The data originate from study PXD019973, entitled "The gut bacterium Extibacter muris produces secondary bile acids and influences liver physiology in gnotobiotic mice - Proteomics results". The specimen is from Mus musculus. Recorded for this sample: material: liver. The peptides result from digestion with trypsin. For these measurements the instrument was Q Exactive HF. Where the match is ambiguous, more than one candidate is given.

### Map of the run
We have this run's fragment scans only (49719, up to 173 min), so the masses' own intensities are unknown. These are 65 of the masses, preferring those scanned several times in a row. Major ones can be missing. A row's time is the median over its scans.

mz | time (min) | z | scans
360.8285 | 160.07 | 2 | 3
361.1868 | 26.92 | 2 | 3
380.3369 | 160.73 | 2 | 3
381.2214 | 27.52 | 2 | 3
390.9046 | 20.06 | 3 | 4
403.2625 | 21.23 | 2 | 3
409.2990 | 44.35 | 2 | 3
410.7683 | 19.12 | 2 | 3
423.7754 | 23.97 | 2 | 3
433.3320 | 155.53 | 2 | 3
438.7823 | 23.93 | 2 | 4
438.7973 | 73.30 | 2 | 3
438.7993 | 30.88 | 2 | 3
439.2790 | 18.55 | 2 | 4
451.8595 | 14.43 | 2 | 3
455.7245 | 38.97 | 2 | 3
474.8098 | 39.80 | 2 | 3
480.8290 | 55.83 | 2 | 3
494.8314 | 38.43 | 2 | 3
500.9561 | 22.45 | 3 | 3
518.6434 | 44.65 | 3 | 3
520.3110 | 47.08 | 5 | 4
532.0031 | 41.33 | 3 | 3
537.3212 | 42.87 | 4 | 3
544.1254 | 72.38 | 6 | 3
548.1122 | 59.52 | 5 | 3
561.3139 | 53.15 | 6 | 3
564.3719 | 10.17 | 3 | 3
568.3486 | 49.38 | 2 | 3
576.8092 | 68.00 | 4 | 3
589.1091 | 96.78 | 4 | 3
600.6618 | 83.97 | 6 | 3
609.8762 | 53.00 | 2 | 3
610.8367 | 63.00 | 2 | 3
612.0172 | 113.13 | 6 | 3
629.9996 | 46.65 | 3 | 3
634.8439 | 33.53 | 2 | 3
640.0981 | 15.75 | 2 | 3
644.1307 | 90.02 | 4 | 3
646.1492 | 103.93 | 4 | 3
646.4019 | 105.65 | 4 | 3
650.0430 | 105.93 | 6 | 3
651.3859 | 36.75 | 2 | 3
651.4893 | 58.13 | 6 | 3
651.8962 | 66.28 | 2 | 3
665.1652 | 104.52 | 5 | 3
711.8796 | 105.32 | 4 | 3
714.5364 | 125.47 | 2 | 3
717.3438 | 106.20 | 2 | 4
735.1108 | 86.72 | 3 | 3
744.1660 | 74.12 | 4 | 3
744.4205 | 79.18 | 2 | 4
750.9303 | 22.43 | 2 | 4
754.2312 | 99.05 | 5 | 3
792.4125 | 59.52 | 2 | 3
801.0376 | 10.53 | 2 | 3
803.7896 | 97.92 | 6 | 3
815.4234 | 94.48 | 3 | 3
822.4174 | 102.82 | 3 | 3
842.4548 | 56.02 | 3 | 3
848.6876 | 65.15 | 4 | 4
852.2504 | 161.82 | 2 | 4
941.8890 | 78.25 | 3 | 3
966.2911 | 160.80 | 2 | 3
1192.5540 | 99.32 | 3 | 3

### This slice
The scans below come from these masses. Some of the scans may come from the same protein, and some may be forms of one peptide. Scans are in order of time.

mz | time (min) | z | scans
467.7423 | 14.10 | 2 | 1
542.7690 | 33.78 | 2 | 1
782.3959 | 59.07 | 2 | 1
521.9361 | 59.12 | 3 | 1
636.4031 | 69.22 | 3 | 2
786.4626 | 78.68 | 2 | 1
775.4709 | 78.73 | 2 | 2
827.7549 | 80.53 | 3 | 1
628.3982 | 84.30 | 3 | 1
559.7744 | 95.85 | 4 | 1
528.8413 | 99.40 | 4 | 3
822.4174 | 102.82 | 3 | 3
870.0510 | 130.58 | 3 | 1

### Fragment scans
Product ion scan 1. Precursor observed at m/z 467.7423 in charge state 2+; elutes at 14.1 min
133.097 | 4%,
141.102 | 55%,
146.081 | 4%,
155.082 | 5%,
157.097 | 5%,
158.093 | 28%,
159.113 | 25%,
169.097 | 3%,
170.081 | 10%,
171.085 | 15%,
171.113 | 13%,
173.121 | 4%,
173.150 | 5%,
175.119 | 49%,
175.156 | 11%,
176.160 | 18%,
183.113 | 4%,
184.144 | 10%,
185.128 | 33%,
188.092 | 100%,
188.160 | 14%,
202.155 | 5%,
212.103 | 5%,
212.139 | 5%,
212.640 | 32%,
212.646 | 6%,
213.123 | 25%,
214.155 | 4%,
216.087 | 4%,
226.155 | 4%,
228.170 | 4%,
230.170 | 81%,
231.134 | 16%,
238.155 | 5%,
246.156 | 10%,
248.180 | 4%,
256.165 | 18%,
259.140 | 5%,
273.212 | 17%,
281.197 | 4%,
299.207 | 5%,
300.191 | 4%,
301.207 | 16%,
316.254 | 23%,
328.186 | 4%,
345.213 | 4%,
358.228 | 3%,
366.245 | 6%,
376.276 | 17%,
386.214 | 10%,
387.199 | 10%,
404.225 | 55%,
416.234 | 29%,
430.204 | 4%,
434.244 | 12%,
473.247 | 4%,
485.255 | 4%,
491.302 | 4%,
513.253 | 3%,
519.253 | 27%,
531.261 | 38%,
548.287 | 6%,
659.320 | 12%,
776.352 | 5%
ID: (+229.16)-GEDAGTR
Chance of being right: 60%
Other contenders: something unlisted, probability 40%
From: Striated muscle-specific serine/threonine-protein kinase (Speg, Q62407), if the peptide is right
Peak labels:
y1-NH3	158.093
y1	175.119
intact tag	230.170
y2-NH3	259.140
y4-H2O	386.214
y4-NH3	387.199
y4	404.225
b2	416.234
b3-H2O	513.253
y5	519.253
b3	531.261
b5	659.320

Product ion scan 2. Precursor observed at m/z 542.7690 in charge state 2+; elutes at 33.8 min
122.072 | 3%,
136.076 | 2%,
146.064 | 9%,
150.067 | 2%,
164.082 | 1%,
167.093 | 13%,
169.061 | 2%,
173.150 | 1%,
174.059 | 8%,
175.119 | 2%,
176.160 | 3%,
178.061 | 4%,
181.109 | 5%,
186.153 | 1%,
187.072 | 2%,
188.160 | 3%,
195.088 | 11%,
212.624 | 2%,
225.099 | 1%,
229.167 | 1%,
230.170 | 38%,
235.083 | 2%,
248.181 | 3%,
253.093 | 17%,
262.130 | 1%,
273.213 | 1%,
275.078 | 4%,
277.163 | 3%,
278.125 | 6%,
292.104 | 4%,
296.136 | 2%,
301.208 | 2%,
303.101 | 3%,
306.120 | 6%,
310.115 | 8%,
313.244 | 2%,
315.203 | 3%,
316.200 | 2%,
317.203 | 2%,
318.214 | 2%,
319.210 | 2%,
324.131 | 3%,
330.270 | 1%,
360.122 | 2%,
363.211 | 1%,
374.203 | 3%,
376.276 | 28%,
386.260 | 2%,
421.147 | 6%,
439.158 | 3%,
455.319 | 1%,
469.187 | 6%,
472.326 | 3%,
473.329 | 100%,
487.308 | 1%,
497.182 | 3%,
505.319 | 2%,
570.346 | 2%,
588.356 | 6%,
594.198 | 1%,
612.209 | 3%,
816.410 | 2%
ID: (+42.01)-MEGHDPK(+229.16)
Chance of being right: 99%
From: a variant or close relative of Heterogeneous nuclear ribonucleoprotein A3 (Hnrnpa3, Q8BG05)
Peak labels:
a1	146.064
GH-CO internal	167.093
EG-H2O internal	169.061
b1	174.059
EG internal	187.072
GH internal	195.088
HD-CO internal	225.099
intact tag	230.170
HD internal	253.093
b2	303.101
EGH-H2O internal	306.120
GHD internal	310.115
EGH internal	324.131
b3	360.122
y4(2+)	363.211
y1	376.276
EGHD internal	439.158
y2-H2O	455.319
a4	469.187
y2	473.329
b4	497.182
y3-H2O	570.346
y3	588.356
b5-H2O	594.198
b5	612.209

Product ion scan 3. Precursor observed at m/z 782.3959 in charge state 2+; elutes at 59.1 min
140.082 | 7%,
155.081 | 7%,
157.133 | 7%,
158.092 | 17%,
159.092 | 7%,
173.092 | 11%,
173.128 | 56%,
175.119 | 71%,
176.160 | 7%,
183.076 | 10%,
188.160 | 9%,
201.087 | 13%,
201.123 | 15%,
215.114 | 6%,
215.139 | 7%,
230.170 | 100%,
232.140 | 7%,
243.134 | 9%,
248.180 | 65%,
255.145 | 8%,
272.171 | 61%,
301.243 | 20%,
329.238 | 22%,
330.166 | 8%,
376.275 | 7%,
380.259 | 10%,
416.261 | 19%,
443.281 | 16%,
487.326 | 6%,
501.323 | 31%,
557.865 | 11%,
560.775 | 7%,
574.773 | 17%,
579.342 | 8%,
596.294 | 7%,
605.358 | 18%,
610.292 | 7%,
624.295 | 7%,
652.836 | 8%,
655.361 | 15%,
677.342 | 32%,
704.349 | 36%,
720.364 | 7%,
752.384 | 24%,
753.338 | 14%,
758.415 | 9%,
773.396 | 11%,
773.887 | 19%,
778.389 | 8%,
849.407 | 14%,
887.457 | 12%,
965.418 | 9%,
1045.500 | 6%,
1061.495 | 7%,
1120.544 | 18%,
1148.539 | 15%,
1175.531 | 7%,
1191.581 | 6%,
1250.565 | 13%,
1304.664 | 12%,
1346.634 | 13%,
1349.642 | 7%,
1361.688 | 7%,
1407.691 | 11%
ID: (+229.16)-VNPDEVGGEALGR, carrying a sodium ion in place of a proton (+21.982 Da) at an undetermined site
Chance of being right: 90%
From: Hemoglobin subunit beta-2 (Hbb-b2, P02089) (or a close relative)
Peak labels:
y1-NH3	158.092
y1	175.119
y2-NH3	215.114
intact tag	230.170
y2	232.140
a1	301.243
b1	329.238
y4	416.261
b2	443.281
b4	677.342
y8	758.415
precursor-H2O(2+)	773.396
precursor-NH3(2+)	773.887
y9	887.457
a9	1120.544
b9	1148.539

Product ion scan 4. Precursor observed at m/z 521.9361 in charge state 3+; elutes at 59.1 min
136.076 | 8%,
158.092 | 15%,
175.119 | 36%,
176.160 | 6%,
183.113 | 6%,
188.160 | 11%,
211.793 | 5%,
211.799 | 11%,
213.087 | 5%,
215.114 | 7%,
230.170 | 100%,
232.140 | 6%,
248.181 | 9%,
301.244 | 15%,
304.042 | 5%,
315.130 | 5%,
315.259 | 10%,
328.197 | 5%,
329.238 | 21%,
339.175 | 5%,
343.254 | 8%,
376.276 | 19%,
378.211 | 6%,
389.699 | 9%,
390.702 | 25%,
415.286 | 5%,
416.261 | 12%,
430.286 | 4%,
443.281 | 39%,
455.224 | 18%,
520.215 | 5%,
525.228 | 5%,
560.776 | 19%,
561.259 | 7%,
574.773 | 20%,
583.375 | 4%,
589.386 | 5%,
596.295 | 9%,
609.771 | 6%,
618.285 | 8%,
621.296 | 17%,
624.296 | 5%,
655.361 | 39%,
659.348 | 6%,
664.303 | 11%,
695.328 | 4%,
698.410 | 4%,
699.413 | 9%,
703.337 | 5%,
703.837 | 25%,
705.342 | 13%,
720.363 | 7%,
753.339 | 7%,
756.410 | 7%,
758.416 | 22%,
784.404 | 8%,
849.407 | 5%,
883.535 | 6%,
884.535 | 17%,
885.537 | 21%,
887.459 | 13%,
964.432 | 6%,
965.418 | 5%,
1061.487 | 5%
The same neutral mass as scan 3, in a different charge state and at about the same time. A modification may sit on another residue here, which would move the fragments between the two sites. The peaks in common include that scan's b1, b2, y1, y2, y4 and y8.
ID: (+229.16)-VNPDEVGGEALGR with a sodium ion in place of a proton (+21.982 Da); the site is not settled
Chance of being right: 90%
From: Hemoglobin subunit beta-2 (Hbb-b2, P02089) (or a close relative)
Peak labels:
y1-NH3	158.092
y1	175.119
y2-NH3	215.114
intact tag	230.170
y2	232.140
a1	301.244
GGEA internal	315.130
y3-NH3	328.197
b1	329.238
a2	415.286
y4	416.261
b2	443.281
y9(2+)	455.224
y11(2+)	561.259
y12-NH3(2+)	609.771
y12(2+)	618.285
b4	655.361
y7	659.348
y8	758.416

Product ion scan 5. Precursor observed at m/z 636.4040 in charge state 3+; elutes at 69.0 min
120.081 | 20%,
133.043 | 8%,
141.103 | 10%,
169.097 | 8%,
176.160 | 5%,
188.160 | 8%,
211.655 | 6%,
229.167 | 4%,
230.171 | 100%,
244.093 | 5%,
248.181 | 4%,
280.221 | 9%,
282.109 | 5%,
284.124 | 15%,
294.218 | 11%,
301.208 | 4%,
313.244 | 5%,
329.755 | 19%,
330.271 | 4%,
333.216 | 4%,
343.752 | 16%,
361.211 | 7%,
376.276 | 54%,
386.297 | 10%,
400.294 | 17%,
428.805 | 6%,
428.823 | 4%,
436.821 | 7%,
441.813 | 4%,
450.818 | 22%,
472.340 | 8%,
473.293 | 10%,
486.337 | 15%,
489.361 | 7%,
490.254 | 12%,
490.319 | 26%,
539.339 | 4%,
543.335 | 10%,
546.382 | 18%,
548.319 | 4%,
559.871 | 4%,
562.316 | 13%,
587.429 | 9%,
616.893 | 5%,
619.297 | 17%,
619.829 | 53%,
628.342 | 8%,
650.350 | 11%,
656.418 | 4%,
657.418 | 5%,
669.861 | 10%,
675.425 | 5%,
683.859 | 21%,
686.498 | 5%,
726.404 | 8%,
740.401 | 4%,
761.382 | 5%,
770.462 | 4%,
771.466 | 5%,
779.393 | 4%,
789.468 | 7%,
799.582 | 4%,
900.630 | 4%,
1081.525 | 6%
ID: (+229.16)-K(+229.16)VITAFNEGLK(+229.16)
Chance of being right: 99%
From: Hemoglobin subunit beta-2 (Hbb-b2, P02089) (or a close relative)
Peak labels:
Imm-F	120.081
intact tag	230.171
b1(2+)	294.218
b2(2+)	343.752
y1	376.276
b3(2+)	400.294
b4-H2O(2+)	441.813
b4(2+)	450.818
b5(2+)	486.337
y2	489.361
y3	546.382
b6(2+)	559.871
b1	587.429
b7(2+)	616.893
y4-H2O	657.418
y4	675.425
b2	686.498
y5	789.468
b3	799.582
b4	900.630

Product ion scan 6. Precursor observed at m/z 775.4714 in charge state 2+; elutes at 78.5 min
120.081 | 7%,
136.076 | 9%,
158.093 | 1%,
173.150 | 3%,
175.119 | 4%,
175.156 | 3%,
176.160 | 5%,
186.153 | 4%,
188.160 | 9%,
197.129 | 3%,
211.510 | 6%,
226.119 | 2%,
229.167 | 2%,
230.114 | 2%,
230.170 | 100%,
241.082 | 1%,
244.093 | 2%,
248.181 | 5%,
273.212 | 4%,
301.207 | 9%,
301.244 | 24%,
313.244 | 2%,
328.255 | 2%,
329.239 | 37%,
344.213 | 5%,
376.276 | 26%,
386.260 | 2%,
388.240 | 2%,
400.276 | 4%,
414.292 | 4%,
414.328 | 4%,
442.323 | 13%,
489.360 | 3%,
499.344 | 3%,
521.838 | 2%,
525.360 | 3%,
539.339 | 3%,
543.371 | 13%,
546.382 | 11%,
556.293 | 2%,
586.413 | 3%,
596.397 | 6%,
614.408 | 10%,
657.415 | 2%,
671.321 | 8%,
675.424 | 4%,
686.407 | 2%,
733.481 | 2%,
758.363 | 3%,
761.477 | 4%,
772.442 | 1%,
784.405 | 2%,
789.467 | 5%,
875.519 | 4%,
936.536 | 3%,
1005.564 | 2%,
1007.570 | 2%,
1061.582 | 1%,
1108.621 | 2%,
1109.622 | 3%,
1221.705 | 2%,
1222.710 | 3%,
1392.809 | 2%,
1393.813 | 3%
Relative to scan 5, this peptide measures about 357.26 Da lighter. The peaks in common include scan 5's y1, y2, y3, y4 and y5. Shifted by that mass: scan 5's b2 to 329.239 (b1 here), b3 to 442.323 (b2 here), b4 to 543.371 (b3 here).
ID: (+229.16)-VITAFNEGLK(+229.16)
Chance of being right: 99%
From: Hemoglobin subunit beta-2 (Hbb-b2, P02089) (or a close relative)
Peak labels:
Imm-F	120.081
intact tag	230.170
NE internal	244.093
a1	301.244
b1	329.239
y1	376.276
a2	414.328
b2	442.323
y2	489.360
b3-H2O	525.360
b3	543.371
y3	546.382
a4	586.413
b4-H2O	596.397
b4	614.408
y4-H2O	657.415
y4	675.424
a5	733.481
b5	761.477
y5-NH3	772.442
y5	789.467
b6	875.519
y6	936.536
y7	1007.570
b8	1061.582
y8	1108.621
y8+i	1109.622
y9	1221.705

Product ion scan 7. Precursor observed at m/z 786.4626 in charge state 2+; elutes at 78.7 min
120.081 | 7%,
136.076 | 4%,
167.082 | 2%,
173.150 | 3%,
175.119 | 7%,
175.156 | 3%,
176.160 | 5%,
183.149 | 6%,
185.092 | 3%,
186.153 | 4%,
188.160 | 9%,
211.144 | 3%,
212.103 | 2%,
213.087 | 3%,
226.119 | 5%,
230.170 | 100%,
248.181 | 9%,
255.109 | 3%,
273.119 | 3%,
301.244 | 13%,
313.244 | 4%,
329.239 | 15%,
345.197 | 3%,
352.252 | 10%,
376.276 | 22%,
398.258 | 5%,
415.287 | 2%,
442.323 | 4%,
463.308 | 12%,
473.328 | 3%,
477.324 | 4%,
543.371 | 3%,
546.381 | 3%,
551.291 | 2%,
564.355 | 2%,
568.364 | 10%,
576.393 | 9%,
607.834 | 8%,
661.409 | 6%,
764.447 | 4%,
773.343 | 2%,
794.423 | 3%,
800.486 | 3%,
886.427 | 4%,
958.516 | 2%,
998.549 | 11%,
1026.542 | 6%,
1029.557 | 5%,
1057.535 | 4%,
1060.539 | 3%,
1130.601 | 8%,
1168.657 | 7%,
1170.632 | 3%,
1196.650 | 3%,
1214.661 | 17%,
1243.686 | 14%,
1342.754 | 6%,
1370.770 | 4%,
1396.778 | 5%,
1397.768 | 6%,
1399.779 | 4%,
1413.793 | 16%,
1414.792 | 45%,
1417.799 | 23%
Against scan 6, the neutral mass is about 21.98 Da heavier. Recurring here: scan 6's b1, b2, b3, y1 and y3. Moved by the same mass: that scan's y6 to 958.516, y7 to 1029.557, y8 to 1130.601, y9 to 1243.686.
ID: (+229.16)-VITAFNEGLK(+229.16) + a sodium ion in place of a proton (+21.982 Da) (site open)
Chance of being right: 90%
From: Hemoglobin subunit beta-2 (Hbb-b2, P02089) (or a close relative)
Peak labels:
Imm-F	120.081
intact tag	230.170
a1	301.244
b1	329.239
y1	376.276
b2	442.323
b3	543.371
y3	546.381
y5-NH3	794.423
y6	958.516
a7	998.549
b7	1026.542
y7	1029.557
y8	1130.601
a9	1168.657
b9	1196.650
y9	1243.686

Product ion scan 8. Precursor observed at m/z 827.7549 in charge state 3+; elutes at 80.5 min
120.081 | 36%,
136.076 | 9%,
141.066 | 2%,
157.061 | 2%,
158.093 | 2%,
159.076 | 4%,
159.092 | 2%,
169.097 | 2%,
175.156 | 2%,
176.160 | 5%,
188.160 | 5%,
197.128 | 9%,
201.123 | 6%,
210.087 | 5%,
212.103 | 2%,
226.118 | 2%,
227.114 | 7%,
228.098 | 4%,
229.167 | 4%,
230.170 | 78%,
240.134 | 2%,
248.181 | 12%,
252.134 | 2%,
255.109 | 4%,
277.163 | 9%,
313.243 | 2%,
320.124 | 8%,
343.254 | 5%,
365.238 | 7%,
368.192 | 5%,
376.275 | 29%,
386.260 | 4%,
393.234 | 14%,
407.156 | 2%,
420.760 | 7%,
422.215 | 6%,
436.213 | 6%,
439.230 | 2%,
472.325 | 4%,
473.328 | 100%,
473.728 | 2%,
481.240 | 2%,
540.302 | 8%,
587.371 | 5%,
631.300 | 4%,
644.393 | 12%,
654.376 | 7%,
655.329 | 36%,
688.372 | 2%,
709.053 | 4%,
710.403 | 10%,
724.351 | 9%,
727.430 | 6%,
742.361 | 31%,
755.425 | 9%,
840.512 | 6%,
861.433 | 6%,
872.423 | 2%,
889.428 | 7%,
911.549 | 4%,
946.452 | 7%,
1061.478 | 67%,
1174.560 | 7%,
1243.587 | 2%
ID: (+229.16)-YFDSFGDLSSASAIM(+15.99)GNPK(+229.16)
Chance of being right: 99%
From: Hemoglobin subunit beta-2 (Hbb-b2, P02089) (or a close relative)
Peak labels:
Imm-F	120.081
Imm-Y	136.076
SA-H2O internal	141.066
SA internal	159.076
LS internal	201.123
NP internal	212.103
intact tag	230.170
FGD internal	320.124
a1	365.238
y1	376.275
b1	393.234
DSFG internal	407.156
y2	473.328
b2	540.302
y3	587.371
y4	644.393
b3	655.329
b4-H2O	724.351
y5-CH4SO	727.430
b4	742.361
y6-CH4SO	840.512
y15-H2O(2+)	861.433
b5	889.428
y7-CH4SO	911.549
b6	946.452
b7	1061.478
b8	1174.560
b9-H2O	1243.587

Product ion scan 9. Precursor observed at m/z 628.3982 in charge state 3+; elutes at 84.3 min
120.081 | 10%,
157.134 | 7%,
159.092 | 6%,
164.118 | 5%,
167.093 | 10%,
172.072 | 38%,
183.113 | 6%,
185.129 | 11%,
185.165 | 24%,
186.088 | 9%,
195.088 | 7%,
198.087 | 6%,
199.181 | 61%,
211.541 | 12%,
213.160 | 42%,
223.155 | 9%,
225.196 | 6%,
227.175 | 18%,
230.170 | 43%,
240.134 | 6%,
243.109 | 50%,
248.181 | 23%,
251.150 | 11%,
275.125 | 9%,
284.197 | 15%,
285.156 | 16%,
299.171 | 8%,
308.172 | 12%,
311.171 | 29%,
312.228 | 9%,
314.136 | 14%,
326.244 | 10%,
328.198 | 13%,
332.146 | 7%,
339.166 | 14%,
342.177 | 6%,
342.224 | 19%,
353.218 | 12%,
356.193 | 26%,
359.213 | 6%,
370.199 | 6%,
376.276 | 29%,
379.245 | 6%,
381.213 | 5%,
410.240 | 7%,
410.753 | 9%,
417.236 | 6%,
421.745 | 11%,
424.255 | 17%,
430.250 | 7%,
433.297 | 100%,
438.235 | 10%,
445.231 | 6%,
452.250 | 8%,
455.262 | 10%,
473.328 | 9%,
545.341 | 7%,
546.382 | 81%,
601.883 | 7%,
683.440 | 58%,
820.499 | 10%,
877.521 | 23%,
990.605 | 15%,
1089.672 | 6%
ID: LLGNAIVIVLGHHLGK(+229.16)
Chance of being right: 99%
From: Hemoglobin subunit beta-2 (Hbb-b2, P02089) (or a close relative)
Peak labels:
AI-CO internal	157.134
GH-CO internal	167.093
GN internal	172.072
AI internal	185.129
IV-CO internal	185.165
NA internal	186.088
GH internal	195.088
a2	199.181
IV internal	213.160
HL-CO internal	223.155
b2	227.175
intact tag	230.170
GNA internal	243.109
HL internal	251.150
HH internal	275.125
b3	284.197
LGN internal	285.156
NAI internal	299.171
LGH internal	308.172
VIV internal	312.228
IVI internal	326.244
GHH internal	332.146
y4(2+)	342.224
LGNA internal	356.193
y1	376.276
b4-NH3	381.213
y5(2+)	410.753
y2	433.297
LGHH internal	445.231
b5-NH3	452.250
y8(2+)	545.341
y3	546.382
y9(2+)	601.883
y4	683.440
y5	820.499
y6	877.521
y7	990.605
y8	1089.672

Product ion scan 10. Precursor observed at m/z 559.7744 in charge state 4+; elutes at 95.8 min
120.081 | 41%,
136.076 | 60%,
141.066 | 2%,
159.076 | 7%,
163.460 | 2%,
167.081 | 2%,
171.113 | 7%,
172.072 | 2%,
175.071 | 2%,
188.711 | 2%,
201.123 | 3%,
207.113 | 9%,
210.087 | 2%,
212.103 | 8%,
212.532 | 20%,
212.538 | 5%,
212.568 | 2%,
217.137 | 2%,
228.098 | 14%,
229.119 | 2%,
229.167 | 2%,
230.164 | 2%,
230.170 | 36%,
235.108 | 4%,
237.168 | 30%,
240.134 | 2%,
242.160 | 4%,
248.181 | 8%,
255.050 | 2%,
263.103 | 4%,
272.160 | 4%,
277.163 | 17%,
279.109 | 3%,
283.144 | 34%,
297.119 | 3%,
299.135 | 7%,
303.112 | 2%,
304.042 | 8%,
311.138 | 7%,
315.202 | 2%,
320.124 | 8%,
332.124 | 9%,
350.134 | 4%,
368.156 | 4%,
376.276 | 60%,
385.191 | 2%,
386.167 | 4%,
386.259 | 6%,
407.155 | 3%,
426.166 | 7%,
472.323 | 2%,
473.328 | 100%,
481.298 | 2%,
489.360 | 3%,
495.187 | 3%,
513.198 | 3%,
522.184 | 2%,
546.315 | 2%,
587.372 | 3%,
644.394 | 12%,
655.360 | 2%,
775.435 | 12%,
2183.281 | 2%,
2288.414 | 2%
Compared with scan 8, the neutral mass is about 245.17 Da lighter. The peaks in common include that scan's y1, y2, y3 and y4.
ID: YFDSFGDLSSASAIMGNPK(+229.16)
Chance of being right: 90%
From: Hemoglobin subunit beta-2 (Hbb-b2, P02089) (or a close relative)
Peak labels:
Imm-F	120.081
Imm-Y	136.076
SA-H2O internal	141.066
SA internal	159.076
GN internal	172.072
SS internal	175.071
LS internal	201.123
SF-CO internal	207.113
NP internal	212.103
DL internal	229.119
intact tag	230.170
SF internal	235.108
y2(2+)	237.168
FD internal	263.103
SAI internal	272.160
a2	283.144
MGN internal	303.112
b2	311.138
FGD internal	320.124
FDS-H2O internal	332.124
FDS internal	350.134
y1	376.276
DSFG internal	407.155
b3	426.166
y2	473.328
b4-H2O	495.187
b4	513.198
y3	587.372
y4	644.394
y5	775.435

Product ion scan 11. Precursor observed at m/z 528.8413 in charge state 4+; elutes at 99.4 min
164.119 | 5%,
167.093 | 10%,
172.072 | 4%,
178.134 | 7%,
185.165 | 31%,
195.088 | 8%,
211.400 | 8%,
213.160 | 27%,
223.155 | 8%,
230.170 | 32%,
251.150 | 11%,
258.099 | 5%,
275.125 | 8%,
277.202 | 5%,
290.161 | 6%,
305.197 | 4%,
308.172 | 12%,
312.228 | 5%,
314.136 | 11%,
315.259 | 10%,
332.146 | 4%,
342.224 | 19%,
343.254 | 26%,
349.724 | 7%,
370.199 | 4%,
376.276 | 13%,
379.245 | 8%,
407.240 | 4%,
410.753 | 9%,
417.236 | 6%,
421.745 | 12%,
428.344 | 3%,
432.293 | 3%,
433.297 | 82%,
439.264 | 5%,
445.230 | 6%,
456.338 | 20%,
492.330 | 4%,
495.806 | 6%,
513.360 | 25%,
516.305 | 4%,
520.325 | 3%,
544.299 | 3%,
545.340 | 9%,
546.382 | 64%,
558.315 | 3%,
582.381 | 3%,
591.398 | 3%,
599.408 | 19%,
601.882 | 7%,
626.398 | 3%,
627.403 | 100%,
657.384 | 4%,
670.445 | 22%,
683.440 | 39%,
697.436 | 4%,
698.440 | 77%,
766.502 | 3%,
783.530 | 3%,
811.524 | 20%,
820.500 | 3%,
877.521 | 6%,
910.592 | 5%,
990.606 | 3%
Against scan 9, this peptide measures about 229.16 Da heavier. Shared peaks include scan 9's y4, y4(2+), y5, y5(2+), y6, y7, y8(2+) and y9(2+). Shifted by that mass: scan 9's b2 to 456.338, b3 to 513.360.
ID: (+229.16)-LLGNAIVIVLGHHLGK(+229.16)
Chance of being right: 99%
From: Hemoglobin subunit beta-2 (Hbb-b2, P02089) (or a close relative)
Peak labels:
GH-CO internal	167.093
GN internal	172.072
IV-CO internal	185.165
GH internal	195.088
IV internal	213.160
HL-CO internal	223.155
intact tag	230.170
HL internal	251.150
HH internal	275.125
LGH internal	308.172
VIV internal	312.228
a1	315.259
GHH internal	332.146
y4(2+)	342.224
b1	343.254
y1	376.276
VLGH internal	407.240
y5(2+)	410.753
a2	428.344
y2	433.297
y6(2+)	439.264
LGHH internal	445.230
b2	456.338
y7(2+)	495.806
b3	513.360
y8(2+)	545.340
y3	546.382
a4	599.408
y9(2+)	601.882
b4	627.403
a5	670.445
y4	683.440
b5	698.440
a6	783.530
b6	811.524
y5	820.500
y6	877.521
b7	910.592
y7	990.606

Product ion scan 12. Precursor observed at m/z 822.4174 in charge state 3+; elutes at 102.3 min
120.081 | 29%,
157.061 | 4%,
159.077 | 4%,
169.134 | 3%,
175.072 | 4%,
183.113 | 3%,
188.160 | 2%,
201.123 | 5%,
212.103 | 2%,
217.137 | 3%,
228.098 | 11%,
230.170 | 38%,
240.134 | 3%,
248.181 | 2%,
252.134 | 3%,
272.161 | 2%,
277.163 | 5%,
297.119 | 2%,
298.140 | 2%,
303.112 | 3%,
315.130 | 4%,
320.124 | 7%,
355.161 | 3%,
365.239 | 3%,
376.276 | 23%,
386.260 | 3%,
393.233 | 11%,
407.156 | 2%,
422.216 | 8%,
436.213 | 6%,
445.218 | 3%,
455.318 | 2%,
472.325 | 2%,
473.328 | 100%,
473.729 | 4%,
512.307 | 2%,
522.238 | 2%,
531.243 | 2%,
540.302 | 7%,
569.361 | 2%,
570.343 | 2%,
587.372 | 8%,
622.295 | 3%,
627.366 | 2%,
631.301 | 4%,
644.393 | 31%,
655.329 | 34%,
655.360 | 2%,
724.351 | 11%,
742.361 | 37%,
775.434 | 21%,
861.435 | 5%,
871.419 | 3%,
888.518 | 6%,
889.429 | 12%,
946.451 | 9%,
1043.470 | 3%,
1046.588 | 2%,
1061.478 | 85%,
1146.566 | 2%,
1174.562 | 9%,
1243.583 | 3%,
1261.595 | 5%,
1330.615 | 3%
Against scan 10, this peptide measures about 229.16 Da heavier. Recurring here: that scan's y1, y2, y3, y4 and y5. Shifted by that mass: that scan's b2 to 540.302, b3 to 655.329, b4 to 742.361.
ID: (+229.16)-YFDSFGDLSSASAIMGNPK(+229.16)
Chance of being right: 99%
From: Hemoglobin subunit beta-2 (Hbb-b2, P02089) (or a close relative)
Peak labels:
Imm-F	120.081
SS-H2O internal	157.061
SA internal	159.077
SS internal	175.072
LS-H2O internal	183.113
LS internal	201.123
NP internal	212.103
intact tag	230.170
SAI internal	272.161
MGN internal	303.112
FGD internal	320.124
a1	365.239
y1	376.276
b1	393.233
DSFG internal	407.156
y2-H2O	455.318
y2	473.328
a2	512.307
b2	540.302
y3-H2O	569.361
y3-NH3	570.343
y3	587.372
y4-NH3	627.366
y4	644.393
b3	655.329
b4-H2O	724.351
b4	742.361
y5	775.434
a5	861.435
b5-H2O	871.419
y6	888.518
b5	889.429
b6	946.451
b7-H2O	1043.470
y8	1046.588
b7	1061.478
a8	1146.566
b8	1174.562
b9-H2O	1243.583
b9	1261.595
b10-H2O	1330.615

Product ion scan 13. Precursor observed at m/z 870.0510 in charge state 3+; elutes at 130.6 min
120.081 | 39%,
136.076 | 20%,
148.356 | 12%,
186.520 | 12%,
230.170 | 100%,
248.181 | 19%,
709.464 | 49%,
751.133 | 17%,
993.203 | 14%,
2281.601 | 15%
ID: unidentified

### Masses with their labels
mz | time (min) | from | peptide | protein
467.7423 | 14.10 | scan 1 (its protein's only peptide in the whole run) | (+229.16)-GEDAGTR (uncertain) | Speg, if the peptide is right (rests on one peptide)
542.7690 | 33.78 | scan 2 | (+42.01)-MEGHDPK(+229.16) | a variant or close relative of Hnrnpa3
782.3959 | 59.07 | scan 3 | (+229.16)-VNPDEVGGEALGR with a sodium ion in place of a proton (+21.982 Da) (unlocalised) | Hbb-b2 (or a close relative)
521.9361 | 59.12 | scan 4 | (+229.16)-VNPDEVGGEALGR with a sodium ion in place of a proton (+21.982 Da); the site is not settled | Hbb-b2 (or a close relative)
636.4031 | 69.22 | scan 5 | (+229.16)-K(+229.16)VITAFNEGLK(+229.16) | Hbb-b2 (or a close relative)
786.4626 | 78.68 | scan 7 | (+229.16)-VITAFNEGLK(+229.16) plus a sodium ion in place of a proton (+21.982 Da), site not determined | Hbb-b2 (or a close relative)
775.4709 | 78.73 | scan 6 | (+229.16)-VITAFNEGLK(+229.16) | Hbb-b2 (or a close relative)
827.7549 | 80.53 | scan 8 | (+229.16)-YFDSFGDLSSASAIM(+15.99)GNPK(+229.16) | Hbb-b2 (or a close relative)
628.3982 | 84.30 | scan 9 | LLGNAIVIVLGHHLGK(+229.16) | Hbb-b2 (or a close relative)
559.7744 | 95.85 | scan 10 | YFDSFGDLSSASAIMGNPK(+229.16) | Hbb-b2 (or a close relative)
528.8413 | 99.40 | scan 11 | (+229.16)-LLGNAIVIVLGHHLGK(+229.16) | Hbb-b2 (or a close relative)
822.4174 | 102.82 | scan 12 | (+229.16)-YFDSFGDLSSASAIMGNPK(+229.16) | Hbb-b2 (or a close relative)
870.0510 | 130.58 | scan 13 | no label | -

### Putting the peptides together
- Scans 3, 4, 5, 6, 7, 8, 9, 10, 11 and 12: 5 peptides of Hemoglobin subunit beta-2 (Hbb-b2, P02089). These scans cover residues 19-31, 42-60, 67-77 and 106-121 of its 147 residues.